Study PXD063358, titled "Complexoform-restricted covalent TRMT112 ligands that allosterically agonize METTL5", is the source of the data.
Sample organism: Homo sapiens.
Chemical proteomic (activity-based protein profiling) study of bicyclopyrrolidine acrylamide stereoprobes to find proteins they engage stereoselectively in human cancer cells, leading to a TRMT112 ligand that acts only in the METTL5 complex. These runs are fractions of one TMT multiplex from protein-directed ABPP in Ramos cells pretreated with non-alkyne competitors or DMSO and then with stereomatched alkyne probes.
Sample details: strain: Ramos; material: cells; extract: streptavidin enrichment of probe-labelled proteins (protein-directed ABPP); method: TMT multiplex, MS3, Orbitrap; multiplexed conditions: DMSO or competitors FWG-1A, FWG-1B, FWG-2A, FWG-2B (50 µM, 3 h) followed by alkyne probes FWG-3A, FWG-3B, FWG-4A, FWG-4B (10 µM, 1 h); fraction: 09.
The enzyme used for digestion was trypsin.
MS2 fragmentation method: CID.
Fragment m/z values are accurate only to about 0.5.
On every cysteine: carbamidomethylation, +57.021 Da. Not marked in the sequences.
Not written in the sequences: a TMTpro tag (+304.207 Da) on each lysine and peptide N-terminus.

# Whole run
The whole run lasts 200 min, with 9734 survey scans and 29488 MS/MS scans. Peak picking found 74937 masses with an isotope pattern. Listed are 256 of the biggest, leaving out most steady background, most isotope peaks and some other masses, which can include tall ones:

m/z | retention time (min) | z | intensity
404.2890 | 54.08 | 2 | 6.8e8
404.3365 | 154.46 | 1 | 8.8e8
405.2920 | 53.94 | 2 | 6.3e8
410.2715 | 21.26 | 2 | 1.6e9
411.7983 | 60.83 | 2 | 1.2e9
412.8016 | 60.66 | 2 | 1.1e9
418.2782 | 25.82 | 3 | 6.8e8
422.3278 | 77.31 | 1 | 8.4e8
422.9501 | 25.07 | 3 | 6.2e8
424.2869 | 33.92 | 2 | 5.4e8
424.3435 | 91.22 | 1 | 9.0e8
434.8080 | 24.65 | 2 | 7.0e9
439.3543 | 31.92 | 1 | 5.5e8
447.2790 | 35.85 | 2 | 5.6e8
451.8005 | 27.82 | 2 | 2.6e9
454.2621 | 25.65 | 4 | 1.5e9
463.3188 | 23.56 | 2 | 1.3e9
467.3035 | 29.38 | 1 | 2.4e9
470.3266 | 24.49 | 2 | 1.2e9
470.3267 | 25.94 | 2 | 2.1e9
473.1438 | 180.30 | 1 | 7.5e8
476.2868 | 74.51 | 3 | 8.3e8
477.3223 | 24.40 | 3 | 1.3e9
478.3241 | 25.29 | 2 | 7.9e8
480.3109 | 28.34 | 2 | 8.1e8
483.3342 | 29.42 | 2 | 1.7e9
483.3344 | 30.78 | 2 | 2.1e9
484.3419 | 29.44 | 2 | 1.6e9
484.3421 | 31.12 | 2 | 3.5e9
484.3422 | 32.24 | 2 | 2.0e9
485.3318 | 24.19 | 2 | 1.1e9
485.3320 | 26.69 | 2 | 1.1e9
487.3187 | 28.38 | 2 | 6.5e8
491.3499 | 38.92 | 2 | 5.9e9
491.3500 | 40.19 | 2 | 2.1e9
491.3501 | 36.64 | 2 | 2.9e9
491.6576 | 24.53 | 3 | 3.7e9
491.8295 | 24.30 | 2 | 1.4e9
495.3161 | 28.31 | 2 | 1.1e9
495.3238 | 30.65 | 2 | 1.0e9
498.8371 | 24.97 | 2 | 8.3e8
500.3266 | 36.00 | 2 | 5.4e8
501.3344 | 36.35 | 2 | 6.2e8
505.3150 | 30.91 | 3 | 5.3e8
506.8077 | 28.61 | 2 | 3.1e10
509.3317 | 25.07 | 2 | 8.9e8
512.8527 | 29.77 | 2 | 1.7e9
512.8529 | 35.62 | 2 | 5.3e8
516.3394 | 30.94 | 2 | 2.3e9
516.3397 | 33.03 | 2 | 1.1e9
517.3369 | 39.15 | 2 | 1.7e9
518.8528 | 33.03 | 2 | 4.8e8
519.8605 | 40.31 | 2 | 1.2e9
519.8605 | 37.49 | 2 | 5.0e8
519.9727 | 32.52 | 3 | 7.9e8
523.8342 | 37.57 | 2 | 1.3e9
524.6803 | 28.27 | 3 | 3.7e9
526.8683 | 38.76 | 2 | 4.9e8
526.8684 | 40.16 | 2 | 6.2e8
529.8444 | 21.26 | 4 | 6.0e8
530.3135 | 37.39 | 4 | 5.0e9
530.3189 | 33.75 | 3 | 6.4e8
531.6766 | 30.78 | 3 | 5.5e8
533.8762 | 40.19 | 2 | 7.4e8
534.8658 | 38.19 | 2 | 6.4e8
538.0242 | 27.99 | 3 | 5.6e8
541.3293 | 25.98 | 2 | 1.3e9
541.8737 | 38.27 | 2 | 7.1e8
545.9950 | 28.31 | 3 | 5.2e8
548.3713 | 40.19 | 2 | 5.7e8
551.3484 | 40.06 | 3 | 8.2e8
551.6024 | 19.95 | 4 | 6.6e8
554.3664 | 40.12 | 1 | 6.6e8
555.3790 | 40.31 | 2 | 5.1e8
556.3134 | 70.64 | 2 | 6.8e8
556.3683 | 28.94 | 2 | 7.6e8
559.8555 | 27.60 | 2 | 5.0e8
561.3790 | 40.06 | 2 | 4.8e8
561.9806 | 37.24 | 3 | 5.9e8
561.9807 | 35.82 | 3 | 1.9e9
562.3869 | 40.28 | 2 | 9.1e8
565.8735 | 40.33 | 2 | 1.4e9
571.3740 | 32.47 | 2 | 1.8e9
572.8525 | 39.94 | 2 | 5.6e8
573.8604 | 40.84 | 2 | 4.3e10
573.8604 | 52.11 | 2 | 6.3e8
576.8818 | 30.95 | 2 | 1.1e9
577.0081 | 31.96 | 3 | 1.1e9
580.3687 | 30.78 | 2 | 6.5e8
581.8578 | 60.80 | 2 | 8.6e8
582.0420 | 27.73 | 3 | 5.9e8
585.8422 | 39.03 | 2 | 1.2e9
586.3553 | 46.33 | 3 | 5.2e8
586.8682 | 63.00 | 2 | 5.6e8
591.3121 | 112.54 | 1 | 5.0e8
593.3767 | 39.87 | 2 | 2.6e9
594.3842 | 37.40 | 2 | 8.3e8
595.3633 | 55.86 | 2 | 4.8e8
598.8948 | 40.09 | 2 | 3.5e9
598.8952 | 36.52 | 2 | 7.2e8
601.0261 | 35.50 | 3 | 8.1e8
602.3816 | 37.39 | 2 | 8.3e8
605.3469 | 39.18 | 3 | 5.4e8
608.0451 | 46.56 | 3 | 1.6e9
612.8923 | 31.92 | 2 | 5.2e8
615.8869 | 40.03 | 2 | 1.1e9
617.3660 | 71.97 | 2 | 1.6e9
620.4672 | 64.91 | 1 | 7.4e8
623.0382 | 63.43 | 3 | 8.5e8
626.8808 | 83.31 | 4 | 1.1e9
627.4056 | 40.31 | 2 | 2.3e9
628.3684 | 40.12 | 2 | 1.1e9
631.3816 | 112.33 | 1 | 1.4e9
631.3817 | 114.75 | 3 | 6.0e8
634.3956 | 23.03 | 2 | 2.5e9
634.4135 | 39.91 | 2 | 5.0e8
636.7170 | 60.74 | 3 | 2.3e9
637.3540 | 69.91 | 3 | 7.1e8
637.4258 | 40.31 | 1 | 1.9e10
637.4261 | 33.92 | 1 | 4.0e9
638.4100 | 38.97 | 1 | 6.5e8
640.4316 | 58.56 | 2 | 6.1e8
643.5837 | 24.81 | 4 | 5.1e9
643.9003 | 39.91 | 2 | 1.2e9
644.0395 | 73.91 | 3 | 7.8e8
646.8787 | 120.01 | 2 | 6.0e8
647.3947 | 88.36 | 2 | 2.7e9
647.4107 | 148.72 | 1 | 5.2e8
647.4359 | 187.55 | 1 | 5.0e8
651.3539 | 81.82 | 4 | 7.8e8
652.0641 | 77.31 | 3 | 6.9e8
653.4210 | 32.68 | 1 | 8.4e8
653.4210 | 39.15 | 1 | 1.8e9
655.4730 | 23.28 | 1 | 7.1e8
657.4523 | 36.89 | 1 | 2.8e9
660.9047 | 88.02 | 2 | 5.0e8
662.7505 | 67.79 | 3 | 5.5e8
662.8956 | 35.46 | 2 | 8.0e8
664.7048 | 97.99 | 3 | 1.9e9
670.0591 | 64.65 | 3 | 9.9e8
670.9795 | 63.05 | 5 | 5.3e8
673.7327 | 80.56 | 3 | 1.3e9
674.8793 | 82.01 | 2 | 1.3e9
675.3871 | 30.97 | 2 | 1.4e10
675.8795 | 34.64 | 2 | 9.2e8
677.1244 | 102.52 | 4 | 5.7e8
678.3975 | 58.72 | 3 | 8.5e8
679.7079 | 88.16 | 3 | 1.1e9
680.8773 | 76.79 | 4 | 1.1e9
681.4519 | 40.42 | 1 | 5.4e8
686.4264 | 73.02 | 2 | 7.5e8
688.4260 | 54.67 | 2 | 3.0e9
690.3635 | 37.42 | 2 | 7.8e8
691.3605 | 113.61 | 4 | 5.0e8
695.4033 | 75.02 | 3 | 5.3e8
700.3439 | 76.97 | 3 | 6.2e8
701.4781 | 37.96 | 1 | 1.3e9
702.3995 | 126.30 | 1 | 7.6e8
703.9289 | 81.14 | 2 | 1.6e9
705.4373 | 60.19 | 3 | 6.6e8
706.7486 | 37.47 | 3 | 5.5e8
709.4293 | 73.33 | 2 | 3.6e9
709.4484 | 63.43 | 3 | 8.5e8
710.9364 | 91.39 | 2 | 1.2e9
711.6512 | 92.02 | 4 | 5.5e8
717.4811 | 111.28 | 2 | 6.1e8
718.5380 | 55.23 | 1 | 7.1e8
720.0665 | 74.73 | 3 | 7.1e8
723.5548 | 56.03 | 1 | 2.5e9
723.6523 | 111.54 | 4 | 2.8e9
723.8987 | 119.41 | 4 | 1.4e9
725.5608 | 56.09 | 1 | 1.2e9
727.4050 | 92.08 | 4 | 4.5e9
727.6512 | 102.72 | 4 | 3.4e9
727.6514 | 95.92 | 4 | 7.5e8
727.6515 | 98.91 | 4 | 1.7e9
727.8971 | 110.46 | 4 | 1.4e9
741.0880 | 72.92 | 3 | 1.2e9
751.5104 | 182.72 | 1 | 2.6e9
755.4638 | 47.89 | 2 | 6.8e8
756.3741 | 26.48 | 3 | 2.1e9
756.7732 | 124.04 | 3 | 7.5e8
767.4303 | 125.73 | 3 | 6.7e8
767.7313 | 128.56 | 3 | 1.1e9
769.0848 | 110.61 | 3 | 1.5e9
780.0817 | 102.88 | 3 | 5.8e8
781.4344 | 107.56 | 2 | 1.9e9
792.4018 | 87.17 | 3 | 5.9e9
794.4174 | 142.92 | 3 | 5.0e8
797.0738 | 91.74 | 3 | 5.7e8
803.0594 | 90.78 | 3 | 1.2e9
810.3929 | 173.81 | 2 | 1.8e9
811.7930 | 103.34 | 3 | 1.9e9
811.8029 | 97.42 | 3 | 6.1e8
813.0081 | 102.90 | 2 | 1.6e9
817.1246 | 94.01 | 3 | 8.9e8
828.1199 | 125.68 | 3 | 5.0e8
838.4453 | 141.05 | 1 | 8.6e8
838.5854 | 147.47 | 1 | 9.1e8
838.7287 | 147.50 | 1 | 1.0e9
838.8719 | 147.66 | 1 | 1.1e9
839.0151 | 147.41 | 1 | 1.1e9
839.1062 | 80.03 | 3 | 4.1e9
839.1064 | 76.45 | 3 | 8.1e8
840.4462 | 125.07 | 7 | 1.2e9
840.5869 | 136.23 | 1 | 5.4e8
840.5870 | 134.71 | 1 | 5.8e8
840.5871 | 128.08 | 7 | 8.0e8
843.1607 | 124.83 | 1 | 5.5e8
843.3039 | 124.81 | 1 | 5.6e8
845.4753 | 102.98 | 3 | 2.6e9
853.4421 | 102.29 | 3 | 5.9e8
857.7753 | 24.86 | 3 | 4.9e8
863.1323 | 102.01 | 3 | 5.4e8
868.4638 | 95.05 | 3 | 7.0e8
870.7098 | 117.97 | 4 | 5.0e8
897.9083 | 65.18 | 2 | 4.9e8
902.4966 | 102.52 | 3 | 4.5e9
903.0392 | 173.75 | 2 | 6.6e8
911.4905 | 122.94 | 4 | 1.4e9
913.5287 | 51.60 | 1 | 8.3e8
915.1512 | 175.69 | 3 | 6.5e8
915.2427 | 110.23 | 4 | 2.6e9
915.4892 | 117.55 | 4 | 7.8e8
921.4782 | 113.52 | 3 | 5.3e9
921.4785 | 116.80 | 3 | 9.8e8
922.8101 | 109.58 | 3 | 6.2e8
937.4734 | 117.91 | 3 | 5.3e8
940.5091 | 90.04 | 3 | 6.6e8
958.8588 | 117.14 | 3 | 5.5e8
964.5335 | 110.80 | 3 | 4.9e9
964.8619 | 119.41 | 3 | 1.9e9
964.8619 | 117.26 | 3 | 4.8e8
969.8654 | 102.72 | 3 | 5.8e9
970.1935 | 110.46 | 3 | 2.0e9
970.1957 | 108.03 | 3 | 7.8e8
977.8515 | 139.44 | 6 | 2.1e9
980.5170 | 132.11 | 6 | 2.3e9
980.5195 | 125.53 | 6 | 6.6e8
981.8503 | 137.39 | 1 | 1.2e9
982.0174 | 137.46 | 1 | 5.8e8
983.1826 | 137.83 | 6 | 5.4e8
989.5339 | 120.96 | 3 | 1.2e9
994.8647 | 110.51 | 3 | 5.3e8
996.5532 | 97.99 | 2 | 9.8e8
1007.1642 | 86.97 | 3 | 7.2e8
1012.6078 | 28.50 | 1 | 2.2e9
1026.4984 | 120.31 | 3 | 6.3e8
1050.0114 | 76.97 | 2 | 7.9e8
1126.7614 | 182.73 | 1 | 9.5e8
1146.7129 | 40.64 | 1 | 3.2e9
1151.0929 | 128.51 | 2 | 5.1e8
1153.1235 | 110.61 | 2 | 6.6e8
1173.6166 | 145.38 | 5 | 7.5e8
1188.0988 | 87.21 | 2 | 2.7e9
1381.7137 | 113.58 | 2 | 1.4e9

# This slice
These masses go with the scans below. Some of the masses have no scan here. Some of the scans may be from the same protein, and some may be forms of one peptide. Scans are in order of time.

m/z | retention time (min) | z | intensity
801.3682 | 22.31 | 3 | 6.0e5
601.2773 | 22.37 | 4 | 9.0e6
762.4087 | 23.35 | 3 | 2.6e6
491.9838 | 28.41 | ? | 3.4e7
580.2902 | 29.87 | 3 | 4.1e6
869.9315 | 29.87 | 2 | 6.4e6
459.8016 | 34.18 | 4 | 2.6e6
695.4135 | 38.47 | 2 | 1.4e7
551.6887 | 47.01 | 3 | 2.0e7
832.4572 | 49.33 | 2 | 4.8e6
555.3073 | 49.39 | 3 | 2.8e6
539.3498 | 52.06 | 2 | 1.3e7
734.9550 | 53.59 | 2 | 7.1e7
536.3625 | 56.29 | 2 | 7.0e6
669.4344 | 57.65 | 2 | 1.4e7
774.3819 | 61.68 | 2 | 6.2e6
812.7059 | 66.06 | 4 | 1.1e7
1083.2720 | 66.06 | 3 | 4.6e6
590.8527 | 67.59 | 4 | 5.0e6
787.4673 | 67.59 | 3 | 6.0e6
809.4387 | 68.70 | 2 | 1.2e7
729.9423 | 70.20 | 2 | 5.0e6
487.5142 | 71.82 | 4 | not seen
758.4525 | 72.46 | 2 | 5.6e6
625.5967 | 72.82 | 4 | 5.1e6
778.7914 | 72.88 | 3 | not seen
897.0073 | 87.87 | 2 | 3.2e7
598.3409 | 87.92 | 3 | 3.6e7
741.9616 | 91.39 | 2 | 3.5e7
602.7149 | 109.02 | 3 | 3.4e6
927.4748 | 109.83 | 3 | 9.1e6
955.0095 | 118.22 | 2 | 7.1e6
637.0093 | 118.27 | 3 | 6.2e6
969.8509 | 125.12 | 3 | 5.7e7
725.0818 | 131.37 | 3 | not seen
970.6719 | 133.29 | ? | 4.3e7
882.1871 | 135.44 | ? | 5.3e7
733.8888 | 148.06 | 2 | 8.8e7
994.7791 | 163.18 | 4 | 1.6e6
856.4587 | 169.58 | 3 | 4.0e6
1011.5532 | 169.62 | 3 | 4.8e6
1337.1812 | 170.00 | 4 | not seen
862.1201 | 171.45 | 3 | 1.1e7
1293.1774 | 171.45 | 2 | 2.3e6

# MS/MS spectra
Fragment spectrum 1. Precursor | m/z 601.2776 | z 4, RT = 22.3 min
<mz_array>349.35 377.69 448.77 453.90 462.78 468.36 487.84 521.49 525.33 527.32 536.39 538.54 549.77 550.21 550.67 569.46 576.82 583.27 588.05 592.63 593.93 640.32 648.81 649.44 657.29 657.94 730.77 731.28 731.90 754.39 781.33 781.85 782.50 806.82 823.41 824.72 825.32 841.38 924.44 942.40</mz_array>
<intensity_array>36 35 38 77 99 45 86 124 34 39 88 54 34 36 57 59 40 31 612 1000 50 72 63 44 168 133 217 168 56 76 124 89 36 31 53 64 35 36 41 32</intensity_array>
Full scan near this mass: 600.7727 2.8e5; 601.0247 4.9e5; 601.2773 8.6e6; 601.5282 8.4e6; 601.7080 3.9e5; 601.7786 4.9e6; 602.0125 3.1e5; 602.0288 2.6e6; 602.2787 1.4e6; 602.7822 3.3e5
Peak assignments: 468.36 -> b1 | 487.84 -> y12^3 | 521.49 -> y13^3 | 525.33 -> b2 | 549.77 -> y9^2 | 640.32 -> b3 | 657.29 -> y11^2 | 730.77 -> y12^2 | 754.39 -> b5 | 781.33 -> y13^2 | 823.41 -> b6-18 | 841.38 -> b6 | 924.44 -> b7-18 | 942.40 -> b7
Candidates, best first:
1) YGDGGSTFQSTTGHCVHMR, 0.99
From: Heterogeneous nuclear ribonucleoprotein H (HNRNPH1, P31943)

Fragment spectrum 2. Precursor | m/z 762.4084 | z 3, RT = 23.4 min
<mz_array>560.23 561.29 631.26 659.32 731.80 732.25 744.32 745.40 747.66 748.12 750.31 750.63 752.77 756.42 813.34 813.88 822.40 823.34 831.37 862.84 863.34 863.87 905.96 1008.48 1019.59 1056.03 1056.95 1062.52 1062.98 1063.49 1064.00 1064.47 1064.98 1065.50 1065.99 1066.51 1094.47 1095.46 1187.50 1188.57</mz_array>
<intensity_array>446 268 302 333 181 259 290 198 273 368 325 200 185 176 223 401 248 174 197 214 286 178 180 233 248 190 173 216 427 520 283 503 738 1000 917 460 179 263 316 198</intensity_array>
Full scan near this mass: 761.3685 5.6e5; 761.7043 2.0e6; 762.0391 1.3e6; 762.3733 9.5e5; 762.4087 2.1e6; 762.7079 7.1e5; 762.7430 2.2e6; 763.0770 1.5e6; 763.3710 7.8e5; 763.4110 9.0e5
Peak assignments: 631.26 -> y6 | 744.32 -> y7 | 756.42 -> precursor-18^3 | 813.34 -> y8-18 | 831.37 -> y8 | 905.96 -> b16-18^2 | 1019.59 -> y10 | 1056.03 -> b19^2 | 1187.50 -> y12 | 1188.57 -> y12 isotope
Candidates, best first:
1) RPPGPTTSPASTSLSSPGQR, 0.90
From: 1-phosphatidylinositol 4,5-bisphosphate phosphodiesterase beta-3 (PLCB3, Q01970)

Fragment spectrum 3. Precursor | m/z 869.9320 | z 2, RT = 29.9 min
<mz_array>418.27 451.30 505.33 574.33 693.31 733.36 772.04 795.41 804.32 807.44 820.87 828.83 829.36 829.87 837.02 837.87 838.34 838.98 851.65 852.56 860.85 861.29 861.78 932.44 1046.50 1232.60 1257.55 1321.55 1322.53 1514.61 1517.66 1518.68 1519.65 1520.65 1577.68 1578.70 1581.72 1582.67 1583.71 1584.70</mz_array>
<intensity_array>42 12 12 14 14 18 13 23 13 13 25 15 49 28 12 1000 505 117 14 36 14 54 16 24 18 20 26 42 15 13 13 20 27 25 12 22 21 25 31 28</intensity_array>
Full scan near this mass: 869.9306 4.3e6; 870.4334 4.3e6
Peak assignments: 418.27 -> b1 | 505.33 -> b2 | 693.31 -> y5 | 733.36 -> b4 | 932.44 -> b6 | 1046.50 -> b7 | 1232.60 -> b8 | 1321.55 -> y11 | 1322.53 -> y11 isotope
Candidates, best first:
1) LSNNAQNWGM(+15.99)QR, 0.90
From: Bifunctional 3'-phosphoadenosine 5'-phosphosulfate synthase 1 (PAPSS1, O43252)

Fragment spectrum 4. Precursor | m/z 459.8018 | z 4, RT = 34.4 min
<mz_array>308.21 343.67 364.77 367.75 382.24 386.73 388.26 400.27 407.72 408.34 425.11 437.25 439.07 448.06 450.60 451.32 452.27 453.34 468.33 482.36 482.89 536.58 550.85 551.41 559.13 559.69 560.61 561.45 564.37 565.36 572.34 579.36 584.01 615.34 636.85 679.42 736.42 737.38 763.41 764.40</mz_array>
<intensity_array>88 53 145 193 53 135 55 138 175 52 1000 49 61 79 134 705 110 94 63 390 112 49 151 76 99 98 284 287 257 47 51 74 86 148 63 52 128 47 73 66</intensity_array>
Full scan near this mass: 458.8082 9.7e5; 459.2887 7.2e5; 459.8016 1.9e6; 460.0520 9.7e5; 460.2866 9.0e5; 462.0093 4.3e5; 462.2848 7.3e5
Peak assignments: 386.73 -> b5^3 | 425.11 -> b6^3 | 437.25 -> y5^2 | 451.32 -> y1 | 452.27 -> y1 isotope | 482.36 -> b3^2 | 564.37 -> y2 | 565.36 -> y2 isotope | 579.36 -> b5^2 | 636.85 -> b6^2 | 679.42 -> y3 | 736.42 -> y4
Candidates, best first:
1) KLLHGDIK, 0.99
From: Lymphokine-activated killer T-cell-originated protein kinase (PBK, Q96KB5)

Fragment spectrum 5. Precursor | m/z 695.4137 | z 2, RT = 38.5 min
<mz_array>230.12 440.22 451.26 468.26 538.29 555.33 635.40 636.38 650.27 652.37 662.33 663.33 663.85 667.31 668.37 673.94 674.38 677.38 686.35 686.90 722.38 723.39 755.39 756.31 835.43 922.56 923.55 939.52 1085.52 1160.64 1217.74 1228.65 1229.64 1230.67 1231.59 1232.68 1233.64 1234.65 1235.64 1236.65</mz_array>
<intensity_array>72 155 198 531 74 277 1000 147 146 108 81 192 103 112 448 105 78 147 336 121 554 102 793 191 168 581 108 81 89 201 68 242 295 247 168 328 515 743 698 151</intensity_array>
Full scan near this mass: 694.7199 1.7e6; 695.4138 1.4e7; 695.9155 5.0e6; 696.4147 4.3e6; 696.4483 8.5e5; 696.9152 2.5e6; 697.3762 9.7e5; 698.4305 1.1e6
Peak assignments: 440.22 -> a1 | 451.26 -> y1 | 468.26 -> b1 | 538.29 -> y2 | 555.33 -> b2 | 635.40 -> y3 | 636.38 -> y3 isotope | 650.27 -> b3-18 | 668.37 -> b3 | 686.35 -> precursor-18^2 | 722.38 -> y4 | 723.39 -> y4 isotope | 755.39 -> b4 | 756.31 -> b4 isotope | 835.43 -> y5 | 922.56 -> y6 | 923.55 -> y6 isotope | 939.52 -> b6
Candidates, best first:
1) YSLSPSK, 0.99
From: E3 SUMO-protein ligase RanBP2 (RANBP2, P49792) (or a close relative)

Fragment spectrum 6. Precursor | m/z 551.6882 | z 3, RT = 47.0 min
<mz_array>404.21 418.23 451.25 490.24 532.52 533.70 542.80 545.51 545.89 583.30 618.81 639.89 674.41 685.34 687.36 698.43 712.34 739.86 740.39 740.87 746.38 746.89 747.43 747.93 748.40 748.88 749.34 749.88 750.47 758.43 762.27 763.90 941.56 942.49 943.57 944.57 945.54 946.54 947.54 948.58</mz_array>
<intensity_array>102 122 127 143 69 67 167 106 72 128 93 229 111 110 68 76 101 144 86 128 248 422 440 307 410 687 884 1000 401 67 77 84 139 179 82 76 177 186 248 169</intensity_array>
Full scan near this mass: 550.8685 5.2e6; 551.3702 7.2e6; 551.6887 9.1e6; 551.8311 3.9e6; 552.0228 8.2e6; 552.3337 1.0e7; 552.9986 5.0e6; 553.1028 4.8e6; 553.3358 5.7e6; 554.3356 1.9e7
Peak assignments: 418.23 -> b1 | 490.24 -> b3^2 | 545.89 -> precursor-18^3 | 583.30 -> b5^2 | 618.81 -> y8^2 | 639.89 -> b6^2 | 674.41 -> y6 | 687.36 -> b7-18^2 | 739.86 -> b8^2
Candidates, best first:
1) IKESVIISR, 0.90
From: E3 ubiquitin-protein ligase TRIM22 (TRIM22, Q8IYM9)

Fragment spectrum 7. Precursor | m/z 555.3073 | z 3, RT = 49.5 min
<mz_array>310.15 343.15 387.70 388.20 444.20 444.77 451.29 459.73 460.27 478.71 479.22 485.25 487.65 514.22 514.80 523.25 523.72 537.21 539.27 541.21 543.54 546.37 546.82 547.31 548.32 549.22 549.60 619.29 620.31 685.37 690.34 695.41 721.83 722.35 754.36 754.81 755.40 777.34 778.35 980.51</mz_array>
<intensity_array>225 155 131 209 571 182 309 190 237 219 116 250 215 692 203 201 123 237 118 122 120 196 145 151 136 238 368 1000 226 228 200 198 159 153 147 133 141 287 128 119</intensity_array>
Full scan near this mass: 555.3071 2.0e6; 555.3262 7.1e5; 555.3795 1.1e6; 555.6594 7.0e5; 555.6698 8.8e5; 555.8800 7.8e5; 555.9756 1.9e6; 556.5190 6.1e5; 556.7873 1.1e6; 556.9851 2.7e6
Peak assignments: 310.15 -> y5^2 | 444.20 -> b5^2 | 487.65 -> b6^2 | 514.22 -> b7-18^2 | 523.25 -> b7^2 | 549.60 -> precursor-18^3 | 619.29 -> y5 | 620.31 -> y5 isotope | 690.34 -> y6 | 777.34 -> y7 | 778.35 -> y7 isotope
Candidates, best first:
1) QNINLSAPIM(+15.99)SR, 0.90
From: DNA replication licensing factor MCM6 (MCM6, Q14566)

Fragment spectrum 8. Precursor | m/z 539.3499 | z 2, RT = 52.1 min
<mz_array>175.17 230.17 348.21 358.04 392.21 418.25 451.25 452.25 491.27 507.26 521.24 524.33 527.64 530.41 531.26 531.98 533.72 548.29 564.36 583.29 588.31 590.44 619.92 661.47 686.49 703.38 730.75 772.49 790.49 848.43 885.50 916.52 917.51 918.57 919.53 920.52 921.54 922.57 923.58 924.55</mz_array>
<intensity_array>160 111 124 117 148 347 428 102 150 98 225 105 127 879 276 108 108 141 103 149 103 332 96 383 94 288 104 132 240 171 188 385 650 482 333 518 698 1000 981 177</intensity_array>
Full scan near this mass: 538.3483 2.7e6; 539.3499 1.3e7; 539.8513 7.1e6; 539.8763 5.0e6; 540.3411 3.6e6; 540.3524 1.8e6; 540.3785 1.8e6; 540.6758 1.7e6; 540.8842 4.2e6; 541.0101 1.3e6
Peak assignments: 175.17 -> y1 | 392.21 -> b1 | 491.27 -> b2 | 530.41 -> precursor-18^2 | 590.44 -> b3 | 686.49 -> y6 | 703.38 -> b4 | 772.49 -> b5-18 | 790.49 -> b5 | 885.50 -> b6-18
Candidates, best first:
1) SVVISLR, 0.99
From: Ubiquitin carboxyl-terminal hydrolase 34 (USP34, Q70CQ2)

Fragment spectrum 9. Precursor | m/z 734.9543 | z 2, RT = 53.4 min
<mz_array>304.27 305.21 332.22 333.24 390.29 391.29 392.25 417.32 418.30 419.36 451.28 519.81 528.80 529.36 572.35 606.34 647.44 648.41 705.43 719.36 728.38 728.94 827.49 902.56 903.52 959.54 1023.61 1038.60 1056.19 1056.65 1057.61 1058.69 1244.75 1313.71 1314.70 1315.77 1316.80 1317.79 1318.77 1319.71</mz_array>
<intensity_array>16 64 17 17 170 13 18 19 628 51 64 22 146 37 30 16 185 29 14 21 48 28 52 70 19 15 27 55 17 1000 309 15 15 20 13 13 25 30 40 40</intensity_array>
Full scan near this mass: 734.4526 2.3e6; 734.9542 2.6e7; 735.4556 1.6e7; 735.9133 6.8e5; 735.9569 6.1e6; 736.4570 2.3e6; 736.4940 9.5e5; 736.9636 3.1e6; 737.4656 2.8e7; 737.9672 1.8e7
Peak assignments: nothing assigned
Candidates, best first: no reliable match

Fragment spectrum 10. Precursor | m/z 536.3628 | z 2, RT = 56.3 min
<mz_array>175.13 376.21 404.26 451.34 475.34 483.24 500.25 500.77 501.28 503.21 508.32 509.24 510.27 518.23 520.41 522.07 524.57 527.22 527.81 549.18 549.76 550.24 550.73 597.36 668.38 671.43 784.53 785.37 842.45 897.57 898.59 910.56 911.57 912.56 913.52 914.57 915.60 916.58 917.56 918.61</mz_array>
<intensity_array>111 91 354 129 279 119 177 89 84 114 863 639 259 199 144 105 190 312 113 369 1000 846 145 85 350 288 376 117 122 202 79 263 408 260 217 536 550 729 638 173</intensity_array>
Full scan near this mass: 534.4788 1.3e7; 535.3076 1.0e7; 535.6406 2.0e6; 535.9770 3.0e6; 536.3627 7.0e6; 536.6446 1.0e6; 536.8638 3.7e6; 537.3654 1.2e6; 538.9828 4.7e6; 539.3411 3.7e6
Peak assignments: 175.13 -> y1 | 376.21 -> a1 | 404.26 -> b1 | 475.34 -> b2 | 500.25 -> y4 | 527.22 -> precursor-18^2 | 597.36 -> y5 | 668.38 -> y6 | 671.43 -> b4 | 784.53 -> b5 | 785.37 -> b5 isotope | 897.57 -> b6 | 898.59 -> b6 isotope
Candidates, best first:
1) VAPVLIR, 0.90
From: Glycylpeptide N-tetradecanoyltransferase 1 (NMT1, P30419) (or a close relative)

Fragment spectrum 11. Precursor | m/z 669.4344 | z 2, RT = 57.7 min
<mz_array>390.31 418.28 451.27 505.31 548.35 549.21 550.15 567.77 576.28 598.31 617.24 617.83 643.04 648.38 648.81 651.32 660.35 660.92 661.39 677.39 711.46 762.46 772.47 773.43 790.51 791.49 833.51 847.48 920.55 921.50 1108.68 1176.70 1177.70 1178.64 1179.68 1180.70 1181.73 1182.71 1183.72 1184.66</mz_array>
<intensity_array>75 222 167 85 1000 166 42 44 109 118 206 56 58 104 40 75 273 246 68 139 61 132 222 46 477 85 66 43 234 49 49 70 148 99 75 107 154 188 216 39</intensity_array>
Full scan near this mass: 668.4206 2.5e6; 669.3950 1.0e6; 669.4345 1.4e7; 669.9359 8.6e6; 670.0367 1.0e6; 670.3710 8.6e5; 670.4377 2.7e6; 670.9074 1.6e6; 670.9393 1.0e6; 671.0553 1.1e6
Peak assignments: 390.31 -> a1 | 418.28 -> b1 | 451.27 -> y1 | 505.31 -> b2 | 548.35 -> y2 or a3 | 576.28 -> b3 | 660.35 -> precursor-18^2 | 661.39 -> y3 | 677.39 -> b4 | 762.46 -> y4 | 772.47 -> b5-18 | 773.43 -> b5-18 isotope | 790.51 -> b5 | 791.49 -> b5 isotope | 833.51 -> y5 | 920.55 -> y6 | 921.50 -> y6 isotope
Candidates, best first:
1) LSATIPK, 0.50
2) ISATIPK, 0.50
From: Condensin complex subunit 2 (NCAPH, Q15003) (or a close relative)

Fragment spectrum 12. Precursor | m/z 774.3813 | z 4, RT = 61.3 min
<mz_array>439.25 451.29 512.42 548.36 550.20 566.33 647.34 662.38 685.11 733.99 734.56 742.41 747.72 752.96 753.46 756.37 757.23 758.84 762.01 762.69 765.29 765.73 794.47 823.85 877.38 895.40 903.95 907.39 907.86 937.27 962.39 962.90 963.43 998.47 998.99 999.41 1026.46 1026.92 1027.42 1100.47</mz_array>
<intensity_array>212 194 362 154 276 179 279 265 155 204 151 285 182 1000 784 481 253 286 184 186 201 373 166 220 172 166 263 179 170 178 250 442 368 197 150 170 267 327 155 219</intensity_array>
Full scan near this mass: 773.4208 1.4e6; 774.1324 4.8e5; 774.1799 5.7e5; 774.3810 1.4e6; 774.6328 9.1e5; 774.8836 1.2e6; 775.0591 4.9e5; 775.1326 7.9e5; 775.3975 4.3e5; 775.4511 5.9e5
Peak assignments: 548.36 -> b3 | 647.34 -> b4 | 733.99 -> y21^3 | 752.96 -> b13^2 | 765.73 -> y6 | 794.47 -> b5 | 823.85 -> y15^2 | 877.38 -> b6-18 | 895.40 -> b6 | 962.90 -> y18^2 | 998.47 -> y19^2 | 1026.92 -> y20^2 | 1100.47 -> y21^2
Candidates, best first:
1) EGGVFTFGAGGYGQLGHNSTSHEINPR via the M+1 peak, 0.90
From: Probable E3 ubiquitin-protein ligase HERC4 (HERC4, Q5GLZ8)

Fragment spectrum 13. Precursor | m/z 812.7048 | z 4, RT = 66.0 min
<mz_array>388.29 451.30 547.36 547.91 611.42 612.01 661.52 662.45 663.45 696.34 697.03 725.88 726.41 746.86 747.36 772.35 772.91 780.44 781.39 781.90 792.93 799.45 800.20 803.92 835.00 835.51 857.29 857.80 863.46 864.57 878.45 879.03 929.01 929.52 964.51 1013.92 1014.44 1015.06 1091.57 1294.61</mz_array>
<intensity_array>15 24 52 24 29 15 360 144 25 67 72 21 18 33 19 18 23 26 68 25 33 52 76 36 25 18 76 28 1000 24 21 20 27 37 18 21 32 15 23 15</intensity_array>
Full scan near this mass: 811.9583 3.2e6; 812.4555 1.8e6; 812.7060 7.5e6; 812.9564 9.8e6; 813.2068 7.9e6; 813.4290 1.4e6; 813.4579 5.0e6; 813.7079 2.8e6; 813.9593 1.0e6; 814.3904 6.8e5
Peak assignments: 451.30 -> y1 | 611.42 -> y5^2 | 661.52 -> y3 | 662.45 -> y3 isotope | 696.34 -> b11^2 | 746.86 -> b12^2 | 781.39 -> b13-18^2 | 835.00 -> y9^2 | 863.46 -> a6 or b19^3 | 929.01 -> y11^2 | 1013.92 -> b17^2 | 1091.57 -> b8
Candidates, best first:
1) VNSTANAETQATSAFQTQKPLK, 0.99
From: Retinoblastoma-associated protein (RB1, P06400)

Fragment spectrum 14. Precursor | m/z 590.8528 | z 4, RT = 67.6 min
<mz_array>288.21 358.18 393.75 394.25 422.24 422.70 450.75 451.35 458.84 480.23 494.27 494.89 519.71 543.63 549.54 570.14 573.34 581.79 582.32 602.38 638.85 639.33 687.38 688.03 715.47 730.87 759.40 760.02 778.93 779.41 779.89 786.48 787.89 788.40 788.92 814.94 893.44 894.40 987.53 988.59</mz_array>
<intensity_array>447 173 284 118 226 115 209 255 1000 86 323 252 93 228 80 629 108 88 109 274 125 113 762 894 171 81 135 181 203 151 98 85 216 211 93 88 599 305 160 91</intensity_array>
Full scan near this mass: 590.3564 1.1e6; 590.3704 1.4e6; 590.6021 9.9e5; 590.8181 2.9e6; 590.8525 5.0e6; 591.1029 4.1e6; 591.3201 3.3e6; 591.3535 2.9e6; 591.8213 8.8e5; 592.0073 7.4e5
Peak assignments: 451.35 -> y1 | 458.84 -> y10^3 | 494.27 -> b8^2 | 549.54 -> y14^3 | 582.32 -> b10-18^2 | 602.38 -> b3 | 638.85 -> y9^2 | 687.38 -> y10^2 | 715.47 -> b4 | 730.87 -> y11^2 | 759.40 -> y12^2 | 786.48 -> b5 | 787.89 -> y13^2 | 987.53 -> b8 | 988.59 -> b8 isotope
Candidates, best first:
1) SPLLAGGSPPQPVVPAHK, 0.99
From: Nucleoporin NUP35 (NUP35, Q8NFH5)

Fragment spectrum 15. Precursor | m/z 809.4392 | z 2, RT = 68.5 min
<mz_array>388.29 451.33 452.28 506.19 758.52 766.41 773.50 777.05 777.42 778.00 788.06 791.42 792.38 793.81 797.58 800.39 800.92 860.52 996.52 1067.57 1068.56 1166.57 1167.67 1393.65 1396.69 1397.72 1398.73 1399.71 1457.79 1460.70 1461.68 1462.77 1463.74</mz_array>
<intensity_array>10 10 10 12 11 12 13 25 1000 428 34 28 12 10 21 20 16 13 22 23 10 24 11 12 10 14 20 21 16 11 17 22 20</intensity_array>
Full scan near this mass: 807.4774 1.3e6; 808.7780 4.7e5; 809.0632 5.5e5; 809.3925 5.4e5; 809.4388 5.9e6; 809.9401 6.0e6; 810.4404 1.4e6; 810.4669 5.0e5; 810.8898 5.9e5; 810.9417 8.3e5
Peak assignments: 996.52 -> y9 | 1067.57 -> y10 | 1068.56 -> y10 isotope | 1166.57 -> y11 | 1167.67 -> y11 isotope
Candidates, best first:
1) M(+15.99)VAGANFYIVGR, 0.85
From: Bifunctional 3'-phosphoadenosine 5'-phosphosulfate synthase 1 (PAPSS1, O43252)

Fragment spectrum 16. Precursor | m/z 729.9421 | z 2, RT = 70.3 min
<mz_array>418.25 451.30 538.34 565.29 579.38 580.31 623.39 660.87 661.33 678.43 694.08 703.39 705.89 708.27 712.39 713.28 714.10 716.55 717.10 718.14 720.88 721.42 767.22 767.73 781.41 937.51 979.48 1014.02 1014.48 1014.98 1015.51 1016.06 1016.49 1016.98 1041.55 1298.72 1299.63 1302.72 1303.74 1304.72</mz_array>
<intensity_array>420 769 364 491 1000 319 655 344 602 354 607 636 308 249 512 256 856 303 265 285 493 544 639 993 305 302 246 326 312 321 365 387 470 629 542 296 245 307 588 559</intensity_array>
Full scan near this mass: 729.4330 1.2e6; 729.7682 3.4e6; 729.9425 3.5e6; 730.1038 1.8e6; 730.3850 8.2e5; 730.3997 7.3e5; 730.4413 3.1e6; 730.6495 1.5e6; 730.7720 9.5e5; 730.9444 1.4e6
Peak assignments: 418.25 -> b1 | 451.30 -> y1 | 538.34 -> y2 | 565.29 -> b2 | 678.43 -> b3 | 720.88 -> precursor-18^2 | 781.41 -> y4 | 1041.55 -> y6
Candidates, best first:
1) LFLENSK, 0.98
From: Leucine-rich repeat serine/threonine-protein kinase 1 (LRRK1, Q38SD2)

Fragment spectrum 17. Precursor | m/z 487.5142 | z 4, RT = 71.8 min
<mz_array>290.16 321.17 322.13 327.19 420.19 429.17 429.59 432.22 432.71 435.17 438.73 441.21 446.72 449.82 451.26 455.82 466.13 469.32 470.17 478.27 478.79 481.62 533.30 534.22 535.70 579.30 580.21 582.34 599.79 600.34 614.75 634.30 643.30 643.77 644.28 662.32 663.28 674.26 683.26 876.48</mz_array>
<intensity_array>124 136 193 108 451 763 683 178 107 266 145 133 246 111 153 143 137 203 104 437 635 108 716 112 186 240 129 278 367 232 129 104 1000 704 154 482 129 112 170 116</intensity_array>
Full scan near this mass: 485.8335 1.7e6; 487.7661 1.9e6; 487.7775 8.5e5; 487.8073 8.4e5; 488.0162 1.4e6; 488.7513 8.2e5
Peak assignments: 322.13 -> y2 | 420.19 -> b1 | 429.17 -> y11^3 | 435.17 -> y3 | 533.30 -> b2 | 534.22 -> b2 isotope | 535.70 -> y8^2 | 582.34 -> y4 | 599.79 -> y10^2 | 614.75 -> b9^2 | 634.30 -> a3 or y11-18^2 | 643.30 -> y11^2 | 662.32 -> b3 | 663.28 -> b3 isotope | 674.26 -> b10-18^2 | 683.26 -> b10^2
Candidates, best first:
1) DLESGAHLTHFLFR, 0.99
From: 25-hydroxyvitamin D-1 alpha hydroxylase, mitochondrial (CYP27B1, O15528)

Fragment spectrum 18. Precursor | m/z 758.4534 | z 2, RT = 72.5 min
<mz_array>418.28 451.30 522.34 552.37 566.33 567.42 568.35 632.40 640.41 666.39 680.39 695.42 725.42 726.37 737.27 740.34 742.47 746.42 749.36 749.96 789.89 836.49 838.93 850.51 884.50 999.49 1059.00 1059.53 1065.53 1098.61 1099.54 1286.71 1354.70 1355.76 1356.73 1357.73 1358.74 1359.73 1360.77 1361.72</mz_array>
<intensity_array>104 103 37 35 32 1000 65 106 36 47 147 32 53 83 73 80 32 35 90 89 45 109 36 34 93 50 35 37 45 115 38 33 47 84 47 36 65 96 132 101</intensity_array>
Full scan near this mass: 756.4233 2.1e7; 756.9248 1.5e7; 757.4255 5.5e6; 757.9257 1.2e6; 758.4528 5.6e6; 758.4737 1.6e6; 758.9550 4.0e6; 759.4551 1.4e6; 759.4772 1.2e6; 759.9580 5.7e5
Peak assignments: 418.28 -> b1 | 451.30 -> y1 | 522.34 -> y2 | 632.40 -> b3 | 680.39 -> y4 | 749.36 -> precursor-18^2 | 836.49 -> b5 | 884.50 -> y6 | 999.49 -> y7 | 1065.53 -> b8 | 1098.61 -> y8 | 1099.54 -> y8 isotope
Candidates, best first:
1) LVDFGSAAK, 0.99
From: Citron Rho-interacting kinase (CIT, O14578)

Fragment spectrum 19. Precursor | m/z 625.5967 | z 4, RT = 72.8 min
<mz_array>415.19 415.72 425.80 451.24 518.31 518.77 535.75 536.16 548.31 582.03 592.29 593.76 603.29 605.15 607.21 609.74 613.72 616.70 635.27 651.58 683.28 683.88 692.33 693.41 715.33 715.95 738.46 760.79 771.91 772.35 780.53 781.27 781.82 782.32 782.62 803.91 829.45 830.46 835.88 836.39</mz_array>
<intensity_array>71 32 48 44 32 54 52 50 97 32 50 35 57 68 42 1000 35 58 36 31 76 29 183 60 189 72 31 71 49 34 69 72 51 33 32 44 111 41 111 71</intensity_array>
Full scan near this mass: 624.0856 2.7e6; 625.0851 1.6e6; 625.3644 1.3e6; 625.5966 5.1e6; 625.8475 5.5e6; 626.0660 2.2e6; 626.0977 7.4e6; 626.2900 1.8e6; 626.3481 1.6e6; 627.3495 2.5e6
Peak assignments: 548.31 -> y4 | 635.27 -> y5 | 692.33 -> y6 | 693.41 -> y6 isotope | 715.33 -> b7^2 | 829.45 -> y7 | 830.46 -> y7 isotope | 835.88 -> b9^2
Candidates, best first:
1) LKGEM(+15.99)MDLQHGSLFLR, 0.85
2) LKGEMM(+15.99)DLQHGSLFLR, 0.15
From: L-lactate dehydrogenase A chain (LDHA, P00338)

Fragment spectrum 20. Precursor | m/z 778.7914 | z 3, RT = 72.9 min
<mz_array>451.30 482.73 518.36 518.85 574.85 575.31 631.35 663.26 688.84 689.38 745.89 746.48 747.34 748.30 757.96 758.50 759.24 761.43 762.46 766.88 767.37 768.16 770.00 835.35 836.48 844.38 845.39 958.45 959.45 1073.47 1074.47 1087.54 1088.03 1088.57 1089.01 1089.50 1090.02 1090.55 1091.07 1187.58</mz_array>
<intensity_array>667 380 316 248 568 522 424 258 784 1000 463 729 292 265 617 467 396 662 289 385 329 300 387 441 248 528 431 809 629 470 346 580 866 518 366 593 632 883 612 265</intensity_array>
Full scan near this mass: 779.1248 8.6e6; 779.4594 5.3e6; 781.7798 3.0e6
Peak assignments: nothing assigned
Candidates, best first: none found

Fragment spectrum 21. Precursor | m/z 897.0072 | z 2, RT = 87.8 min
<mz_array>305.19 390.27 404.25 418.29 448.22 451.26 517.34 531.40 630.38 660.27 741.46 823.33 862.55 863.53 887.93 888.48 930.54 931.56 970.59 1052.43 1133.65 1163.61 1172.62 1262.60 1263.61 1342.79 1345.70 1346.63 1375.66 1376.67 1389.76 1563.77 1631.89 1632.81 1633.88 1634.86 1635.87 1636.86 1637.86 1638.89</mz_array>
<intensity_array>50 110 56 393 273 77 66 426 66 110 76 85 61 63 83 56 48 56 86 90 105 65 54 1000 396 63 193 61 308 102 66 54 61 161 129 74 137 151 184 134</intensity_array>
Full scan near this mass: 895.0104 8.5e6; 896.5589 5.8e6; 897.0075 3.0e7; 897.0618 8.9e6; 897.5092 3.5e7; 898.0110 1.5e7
Peak assignments: 390.27 -> a1 | 418.29 -> b1 | 448.22 -> y4 | 531.40 -> b2 | 660.27 -> y6 | 741.46 -> b4 | 823.33 -> y7 | 887.93 -> precursor-18^2 | 970.59 -> b6 | 1052.43 -> y9 | 1133.65 -> b7 | 1262.60 -> y11 | 1263.61 -> y11 isotope | 1345.70 -> b9 | 1346.63 -> b9 isotope | 1375.66 -> y12 | 1376.67 -> y12 isotope
Candidates, best first:
1) LLPLTQYPDSSVR, 0.99
From: Protein HGH1 homolog (HGH1, Q9BTY7)

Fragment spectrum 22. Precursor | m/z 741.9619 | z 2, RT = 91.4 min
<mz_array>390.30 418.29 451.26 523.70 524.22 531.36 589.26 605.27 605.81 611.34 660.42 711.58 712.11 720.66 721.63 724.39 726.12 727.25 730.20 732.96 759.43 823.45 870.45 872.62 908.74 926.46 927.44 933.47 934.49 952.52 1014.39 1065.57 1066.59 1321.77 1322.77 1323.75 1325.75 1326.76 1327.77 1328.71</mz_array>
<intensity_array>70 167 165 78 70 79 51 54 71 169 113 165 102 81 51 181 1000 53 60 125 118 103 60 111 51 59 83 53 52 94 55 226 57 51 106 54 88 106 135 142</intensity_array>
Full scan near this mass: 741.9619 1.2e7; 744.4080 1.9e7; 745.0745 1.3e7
Peak assignments: 390.30 -> a1 | 418.29 -> b1 | 451.26 -> y1 | 531.36 -> b2 | 611.34 -> y2 | 660.42 -> b3 | 724.39 -> y3 | 732.96 -> precursor-18^2 | 759.43 -> b4 | 823.45 -> y4 | 872.62 -> b5 | 952.52 -> y5 | 1065.57 -> y6 | 1066.59 -> y6 isotope
Candidates, best first:
1) IIEVLCK, 0.99
From: Retinoblastoma-associated protein (RB1, P06400)

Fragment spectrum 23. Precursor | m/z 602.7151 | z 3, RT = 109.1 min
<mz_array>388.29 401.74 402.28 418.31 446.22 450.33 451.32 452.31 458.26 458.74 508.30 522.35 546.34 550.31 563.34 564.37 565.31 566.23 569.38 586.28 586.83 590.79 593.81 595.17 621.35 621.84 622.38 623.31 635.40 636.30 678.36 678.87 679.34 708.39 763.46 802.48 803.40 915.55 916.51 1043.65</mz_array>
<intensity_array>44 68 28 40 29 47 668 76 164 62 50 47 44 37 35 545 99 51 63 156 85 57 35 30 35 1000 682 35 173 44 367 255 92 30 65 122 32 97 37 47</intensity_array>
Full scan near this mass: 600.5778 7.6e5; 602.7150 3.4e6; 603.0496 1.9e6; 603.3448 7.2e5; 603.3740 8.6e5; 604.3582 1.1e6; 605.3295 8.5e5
Peak assignments: 401.74 -> b5^2 | 446.22 -> y5^2 | 451.32 -> y1 | 452.31 -> y1 isotope | 458.26 -> b6^2 | 522.35 -> b7^2 | 546.34 -> y2-18 | 564.37 -> y2 | 565.31 -> y2 isotope | 586.28 -> b8^2 | 621.84 -> b9^2 | 635.40 -> y3 | 636.30 -> y3 isotope | 678.36 -> b10^2 | 763.46 -> y4 | 802.48 -> b5 | 803.40 -> b5 isotope | 915.55 -> b6 | 916.51 -> b6 isotope | 1043.65 -> b7
Candidates, best first:
1) AEILALQQALK, 0.99
From: Citron Rho-interacting kinase (CIT, O14578)

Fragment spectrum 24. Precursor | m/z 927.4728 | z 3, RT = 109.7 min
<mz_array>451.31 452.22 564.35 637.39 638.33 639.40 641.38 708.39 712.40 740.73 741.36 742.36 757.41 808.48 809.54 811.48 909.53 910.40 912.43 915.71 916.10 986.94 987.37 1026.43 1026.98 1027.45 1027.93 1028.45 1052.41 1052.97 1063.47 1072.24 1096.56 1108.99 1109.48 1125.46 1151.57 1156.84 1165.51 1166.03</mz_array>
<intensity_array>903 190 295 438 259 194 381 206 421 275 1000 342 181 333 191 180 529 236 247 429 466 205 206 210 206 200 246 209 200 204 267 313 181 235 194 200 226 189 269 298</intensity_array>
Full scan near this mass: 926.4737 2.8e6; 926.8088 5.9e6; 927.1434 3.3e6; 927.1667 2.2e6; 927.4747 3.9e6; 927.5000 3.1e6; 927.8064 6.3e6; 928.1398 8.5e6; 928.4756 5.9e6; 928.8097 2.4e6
Peak assignments: nothing assigned
Candidates, best first: no confident match

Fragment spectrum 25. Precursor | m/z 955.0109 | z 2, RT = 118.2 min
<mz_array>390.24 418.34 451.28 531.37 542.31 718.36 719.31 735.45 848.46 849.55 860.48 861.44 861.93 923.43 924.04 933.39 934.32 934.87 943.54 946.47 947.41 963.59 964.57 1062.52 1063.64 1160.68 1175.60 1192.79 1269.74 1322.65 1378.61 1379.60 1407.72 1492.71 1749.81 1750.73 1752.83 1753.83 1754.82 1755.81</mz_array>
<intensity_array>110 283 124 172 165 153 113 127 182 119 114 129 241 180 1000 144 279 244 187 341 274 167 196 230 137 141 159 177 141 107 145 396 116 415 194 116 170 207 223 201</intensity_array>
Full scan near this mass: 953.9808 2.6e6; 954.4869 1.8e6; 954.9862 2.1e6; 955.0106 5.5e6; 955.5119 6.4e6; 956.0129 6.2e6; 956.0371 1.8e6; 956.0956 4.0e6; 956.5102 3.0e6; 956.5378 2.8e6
Peak assignments: 390.24 -> a1 | 418.34 -> b1 | 531.37 -> b2 | 718.36 -> y6 | 735.45 -> b4 | 848.46 -> b5 | 849.55 -> b5 isotope | 946.47 -> y8 | 963.59 -> b6 | 1062.52 -> b7 | 1063.64 -> b7 isotope | 1378.61 -> y12
Candidates, best first:
1) LLGFLDVENTPCAR, 0.99
From: Cytochrome c oxidase assembly protein COX20, mitochondrial (COX20, Q5RI15)

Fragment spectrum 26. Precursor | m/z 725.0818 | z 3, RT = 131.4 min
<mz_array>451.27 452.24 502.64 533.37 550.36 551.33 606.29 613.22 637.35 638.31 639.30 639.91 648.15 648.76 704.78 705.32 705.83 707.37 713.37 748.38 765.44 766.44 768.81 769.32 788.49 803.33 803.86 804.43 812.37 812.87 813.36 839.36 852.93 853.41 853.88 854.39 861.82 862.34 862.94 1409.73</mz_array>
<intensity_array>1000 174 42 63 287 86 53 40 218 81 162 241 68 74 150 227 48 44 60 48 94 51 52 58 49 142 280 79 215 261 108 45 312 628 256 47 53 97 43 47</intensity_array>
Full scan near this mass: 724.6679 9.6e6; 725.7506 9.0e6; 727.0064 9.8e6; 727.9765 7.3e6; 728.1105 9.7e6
Peak assignments: 451.27 -> y1 | 452.24 -> y1 isotope | 533.37 -> y2-17 | 550.36 -> y2 | 551.33 -> y2 isotope | 637.35 -> y3 | 638.31 -> y3 isotope | 639.30 -> b9-18^2 | 705.32 -> b10^2 | 765.44 -> y4 | 766.44 -> y4 isotope | 768.81 -> b11^2 | 788.49 -> b4 | 803.33 -> b12-18^2 | 812.87 -> b12^2 | 853.41 -> b13-18^2 | 862.34 -> b13^2 or y13-17^2
Candidates, best first:
1) ELLQSFDSALQSVK, 0.90
From: E3 SUMO-protein ligase RanBP2 (RANBP2, P49792)

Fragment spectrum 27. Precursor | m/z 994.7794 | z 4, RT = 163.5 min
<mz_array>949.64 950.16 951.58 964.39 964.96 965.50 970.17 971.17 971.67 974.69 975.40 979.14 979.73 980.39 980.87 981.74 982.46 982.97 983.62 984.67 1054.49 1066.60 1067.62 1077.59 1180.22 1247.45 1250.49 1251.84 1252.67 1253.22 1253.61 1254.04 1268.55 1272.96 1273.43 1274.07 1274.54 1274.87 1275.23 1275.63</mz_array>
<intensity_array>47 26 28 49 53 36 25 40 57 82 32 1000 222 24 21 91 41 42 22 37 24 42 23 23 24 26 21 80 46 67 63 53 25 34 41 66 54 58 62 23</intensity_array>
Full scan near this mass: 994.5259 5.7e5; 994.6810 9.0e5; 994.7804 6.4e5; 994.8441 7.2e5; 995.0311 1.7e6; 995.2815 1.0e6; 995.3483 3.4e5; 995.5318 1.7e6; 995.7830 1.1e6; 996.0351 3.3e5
Peak assignments: 951.58 -> b6 | 979.73 -> y9-17 | 1066.60 -> b7
Candidates, best first:
1) AFAMIIDKLEEDISSSM(+15.99)TNSTAASRPPVTLR, 0.55
From: Poly(rC)-binding protein 2 (PCBP2, Q15366), if the peptide is right

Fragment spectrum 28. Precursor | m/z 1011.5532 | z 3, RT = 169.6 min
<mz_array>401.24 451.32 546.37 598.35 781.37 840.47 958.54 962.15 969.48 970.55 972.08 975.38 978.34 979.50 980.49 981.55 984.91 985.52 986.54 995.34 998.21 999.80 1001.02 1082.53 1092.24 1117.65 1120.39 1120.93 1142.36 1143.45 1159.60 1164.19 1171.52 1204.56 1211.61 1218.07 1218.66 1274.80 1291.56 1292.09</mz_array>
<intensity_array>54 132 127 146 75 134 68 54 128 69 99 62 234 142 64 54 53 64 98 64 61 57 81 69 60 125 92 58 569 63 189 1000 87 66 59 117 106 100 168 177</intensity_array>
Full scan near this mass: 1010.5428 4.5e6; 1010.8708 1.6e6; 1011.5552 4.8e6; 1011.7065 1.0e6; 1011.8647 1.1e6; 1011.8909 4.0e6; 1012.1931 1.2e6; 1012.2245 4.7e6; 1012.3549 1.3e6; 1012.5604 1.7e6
Peak assignments: 451.32 -> y1 | 546.37 -> b2 | 598.35 -> y2 | 781.37 -> b12^2 | 840.47 -> y4 | 958.54 -> y14^2 | 969.48 -> y5 | 970.55 -> y5 isotope | 986.54 -> b6-18 | 1082.53 -> y6 | 1117.65 -> b7 | 1204.56 -> b8 | 1211.61 -> y7 | 1218.07 -> b19^2 | 1291.56 -> b20^2 or y20-18^2
Candidates, best first:
1) QIPFTILSGDQGFLELENQFK, 0.90
From: E3 SUMO-protein ligase ZNF451 (ZNF451, Q9Y4E5)

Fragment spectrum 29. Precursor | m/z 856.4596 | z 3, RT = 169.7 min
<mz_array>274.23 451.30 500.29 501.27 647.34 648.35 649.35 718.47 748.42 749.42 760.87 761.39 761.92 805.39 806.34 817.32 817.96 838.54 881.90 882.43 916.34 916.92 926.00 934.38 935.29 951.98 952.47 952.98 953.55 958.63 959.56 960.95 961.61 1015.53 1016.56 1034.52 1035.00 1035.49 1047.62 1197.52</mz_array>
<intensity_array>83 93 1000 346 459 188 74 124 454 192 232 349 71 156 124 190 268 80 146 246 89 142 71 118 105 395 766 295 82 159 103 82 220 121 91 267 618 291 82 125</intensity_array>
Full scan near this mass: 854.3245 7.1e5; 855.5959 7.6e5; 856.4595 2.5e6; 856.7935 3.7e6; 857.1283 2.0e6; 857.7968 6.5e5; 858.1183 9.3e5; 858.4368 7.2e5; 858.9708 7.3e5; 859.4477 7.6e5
Peak assignments: 274.23 -> y2 | 500.29 -> y4 | 501.27 -> y4 isotope | 647.34 -> y5 | 648.35 -> y5 isotope | 649.35 -> b3 | 718.47 -> y6 | 748.42 -> b4 | 749.42 -> b4 isotope | 761.39 -> b11^2 | 805.39 -> y7 | 817.96 -> b12^2 | 882.43 -> b13^2 | 934.38 -> y8 | 951.98 -> b15-18^2 | 958.63 -> b6 | 959.56 -> b6 isotope | 960.95 -> b15^2 | 1035.00 -> b16^2 | 1047.62 -> y9 | 1197.52 -> b19^2
Candidates, best first:
1) ETNVPISFSQLLESAFPEVR, 0.99
From: tRNA (32-2'-O)-methyltransferase regulator THADA (THADA, Q6YHU6)

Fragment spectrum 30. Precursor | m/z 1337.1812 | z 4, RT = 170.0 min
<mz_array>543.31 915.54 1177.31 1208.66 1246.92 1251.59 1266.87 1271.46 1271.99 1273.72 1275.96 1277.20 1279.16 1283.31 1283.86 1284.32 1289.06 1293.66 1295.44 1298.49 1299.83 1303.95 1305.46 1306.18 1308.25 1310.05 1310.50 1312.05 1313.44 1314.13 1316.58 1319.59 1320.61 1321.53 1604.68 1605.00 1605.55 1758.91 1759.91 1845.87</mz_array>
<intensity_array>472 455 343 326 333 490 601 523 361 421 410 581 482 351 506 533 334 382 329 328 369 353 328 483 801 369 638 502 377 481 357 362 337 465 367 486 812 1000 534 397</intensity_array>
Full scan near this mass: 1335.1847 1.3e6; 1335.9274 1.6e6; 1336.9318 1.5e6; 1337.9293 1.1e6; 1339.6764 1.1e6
Peak assignments: nothing assigned
Candidates, best first: unassigned

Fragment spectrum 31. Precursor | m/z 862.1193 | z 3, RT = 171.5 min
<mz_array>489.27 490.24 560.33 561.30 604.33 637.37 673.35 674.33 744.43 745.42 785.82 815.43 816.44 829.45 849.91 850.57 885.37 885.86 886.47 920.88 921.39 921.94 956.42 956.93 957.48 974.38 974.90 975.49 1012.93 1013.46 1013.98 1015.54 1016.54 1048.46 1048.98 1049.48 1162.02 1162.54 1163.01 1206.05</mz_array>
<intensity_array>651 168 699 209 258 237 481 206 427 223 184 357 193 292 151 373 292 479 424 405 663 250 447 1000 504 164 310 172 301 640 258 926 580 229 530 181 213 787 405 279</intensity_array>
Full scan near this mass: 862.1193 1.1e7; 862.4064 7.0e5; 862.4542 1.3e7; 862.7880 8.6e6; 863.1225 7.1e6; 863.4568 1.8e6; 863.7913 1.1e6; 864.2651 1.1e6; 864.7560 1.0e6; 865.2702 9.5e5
Peak assignments: 489.27 -> y4 or b2 | 560.33 -> y5 | 561.30 -> y5 isotope | 604.33 -> b3 | 673.35 -> y6 | 674.33 -> y6 isotope | 744.43 -> y7 | 745.42 -> y7 isotope | 785.82 -> y15^2 | 815.43 -> y8 | 816.44 -> y8 isotope | 829.45 -> b5 | 849.91 -> b12^2 | 885.86 -> b13^2 | 886.47 -> y9 | 921.39 -> b14^2 | 956.93 -> b15^2 | 957.48 -> y10 | 1013.46 -> b16^2 | 1015.54 -> b6 | 1016.54 -> b6 isotope | 1048.46 -> y19^2 or b17^2 | 1162.54 -> b19^2 | 1206.05 -> b20^2
Candidates, best first:
1) ALDPQWPWAEEAAAALANLSR, 0.99
From: Protein HGH1 homolog (HGH1, Q9BTY7)

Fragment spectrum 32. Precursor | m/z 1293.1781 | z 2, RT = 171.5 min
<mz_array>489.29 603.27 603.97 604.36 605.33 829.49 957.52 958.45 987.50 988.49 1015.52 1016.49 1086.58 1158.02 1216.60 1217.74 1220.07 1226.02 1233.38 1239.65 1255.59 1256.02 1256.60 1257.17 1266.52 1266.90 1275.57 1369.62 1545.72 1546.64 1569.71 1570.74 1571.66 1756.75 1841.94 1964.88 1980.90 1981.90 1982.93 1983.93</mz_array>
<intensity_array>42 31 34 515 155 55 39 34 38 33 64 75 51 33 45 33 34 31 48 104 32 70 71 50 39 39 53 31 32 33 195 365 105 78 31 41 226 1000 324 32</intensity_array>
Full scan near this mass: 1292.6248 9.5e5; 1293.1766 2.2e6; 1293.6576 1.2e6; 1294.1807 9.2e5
Peak assignments: 604.36 -> b3 | 605.33 -> b3 isotope | 829.49 -> b5 | 957.52 -> y10 | 987.50 -> a6 | 1015.52 -> b6 | 1086.58 -> y11 | 1369.62 -> b9 | 1569.71 -> y15 | 1980.90 -> y18
Candidates, best first:
1) ALDPQWPWAEEAAAALANLSR via the M+1 peak, 0.85
From: Protein HGH1 homolog (HGH1, Q9BTY7)

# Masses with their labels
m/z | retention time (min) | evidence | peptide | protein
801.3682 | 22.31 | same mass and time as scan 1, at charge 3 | YGDGGSTFQSTTGHCVHMR | HNRNPH1
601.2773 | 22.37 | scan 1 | YGDGGSTFQSTTGHCVHMR | HNRNPH1
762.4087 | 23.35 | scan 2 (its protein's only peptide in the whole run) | RPPGPTTSPASTSLSSPGQR | PLCB3 (rests on one peptide)
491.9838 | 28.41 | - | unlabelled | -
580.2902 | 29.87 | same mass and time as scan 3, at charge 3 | LSNNAQNWGM(+15.99)QR | PAPSS1
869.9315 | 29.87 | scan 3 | LSNNAQNWGM(+15.99)QR | PAPSS1
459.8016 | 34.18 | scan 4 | KLLHGDIK | PBK
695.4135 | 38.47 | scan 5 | YSLSPSK | RANBP2 (or a close relative)
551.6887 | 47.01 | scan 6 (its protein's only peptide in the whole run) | IKESVIISR | TRIM22 (rests on one peptide)
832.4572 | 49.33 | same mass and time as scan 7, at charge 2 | QNINLSAPIM(+15.99)SR | MCM6
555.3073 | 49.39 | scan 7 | QNINLSAPIM(+15.99)SR | MCM6
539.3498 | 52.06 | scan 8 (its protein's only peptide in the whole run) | SVVISLR | USP34 (rests on one peptide)
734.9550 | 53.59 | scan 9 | unlabelled | -
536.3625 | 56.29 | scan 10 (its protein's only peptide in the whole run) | VAPVLIR | NMT1 (or a close relative) (rests on one peptide)
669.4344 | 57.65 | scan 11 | LSATIPK (I or L uncertain) | NCAPH (or a close relative)
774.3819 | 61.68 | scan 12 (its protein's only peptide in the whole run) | EGGVFTFGAGGYGQLGHNSTSHEINPR via the M+1 peak | HERC4 (rests on one peptide)
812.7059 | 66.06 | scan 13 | VNSTANAETQATSAFQTQKPLK | RB1
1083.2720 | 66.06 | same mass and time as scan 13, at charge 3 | VNSTANAETQATSAFQTQKPLK | RB1
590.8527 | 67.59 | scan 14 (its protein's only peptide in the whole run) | SPLLAGGSPPQPVVPAHK | NUP35 (rests on one peptide)
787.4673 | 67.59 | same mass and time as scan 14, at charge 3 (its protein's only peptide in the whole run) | SPLLAGGSPPQPVVPAHK | NUP35 (rests on one peptide)
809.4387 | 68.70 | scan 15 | M(+15.99)VAGANFYIVGR | PAPSS1
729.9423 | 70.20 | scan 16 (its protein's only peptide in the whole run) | LFLENSK | LRRK1 (rests on one peptide)
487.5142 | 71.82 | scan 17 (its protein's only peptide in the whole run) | DLESGAHLTHFLFR | CYP27B1 (rests on one peptide)
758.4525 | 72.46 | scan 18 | LVDFGSAAK | CIT
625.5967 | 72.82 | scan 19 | LKGEM(+15.99)MDLQHGSLFLR (site uncertain) | LDHA
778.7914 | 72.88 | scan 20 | unlabelled | -
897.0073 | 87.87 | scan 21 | LLPLTQYPDSSVR | HGH1
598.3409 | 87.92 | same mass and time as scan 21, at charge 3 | LLPLTQYPDSSVR | HGH1
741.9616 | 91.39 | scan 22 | IIEVLCK | RB1
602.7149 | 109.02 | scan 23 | AEILALQQALK | CIT
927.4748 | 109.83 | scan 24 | unlabelled | -
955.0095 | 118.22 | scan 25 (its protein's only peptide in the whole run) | LLGFLDVENTPCAR | COX20 (rests on one peptide)
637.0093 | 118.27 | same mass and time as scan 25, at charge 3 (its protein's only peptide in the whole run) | LLGFLDVENTPCAR | COX20 (rests on one peptide)
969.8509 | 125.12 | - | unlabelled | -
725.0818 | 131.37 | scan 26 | ELLQSFDSALQSVK | RANBP2
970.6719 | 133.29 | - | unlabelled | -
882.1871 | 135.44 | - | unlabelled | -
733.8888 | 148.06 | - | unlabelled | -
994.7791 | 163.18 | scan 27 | AFAMIIDKLEEDISSSM(+15.99)TNSTAASRPPVTLR (uncertain) | PCBP2, if the peptide is right
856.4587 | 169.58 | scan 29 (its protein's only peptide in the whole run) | ETNVPISFSQLLESAFPEVR | THADA (rests on one peptide)
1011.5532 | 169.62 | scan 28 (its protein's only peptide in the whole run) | QIPFTILSGDQGFLELENQFK | ZNF451 (rests on one peptide)
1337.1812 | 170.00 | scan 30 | unlabelled | -
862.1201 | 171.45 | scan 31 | ALDPQWPWAEEAAAALANLSR | HGH1
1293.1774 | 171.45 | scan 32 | ALDPQWPWAEEAAAALANLSR via the M+1 peak | HGH1

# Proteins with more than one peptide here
- Scans 3 and 15: 2 peptides of Bifunctional 3'-phosphoadenosine 5'-phosphosulfate synthase 1 (PAPSS1, O43252). These scans cover residues 13-24 and 511-522 of its 624 residues.
- Scans 5 and 26: 2 peptides of E3 SUMO-protein ligase RanBP2 (RANBP2, P49792). These scans cover residues 257-270 and 785-791 of its 3224 residues. 1 of the peptides could also come from a close relative.
- Scans 13 and 22: 2 peptides of Retinoblastoma-associated protein (RB1, P06400). These scans cover residues 273-279 and 622-643 of its 928 residues.
- Scans 18 and 23: 2 peptides of Citron Rho-interacting kinase (CIT, O14578). These scans cover residues 237-245 and 1098-1108 of its 2027 residues.
- Scans 21, 31 and 32: 2 peptides of Protein HGH1 homolog (HGH1, Q9BTY7). These scans cover residues 113-133 and 204-216 of its 390 residues.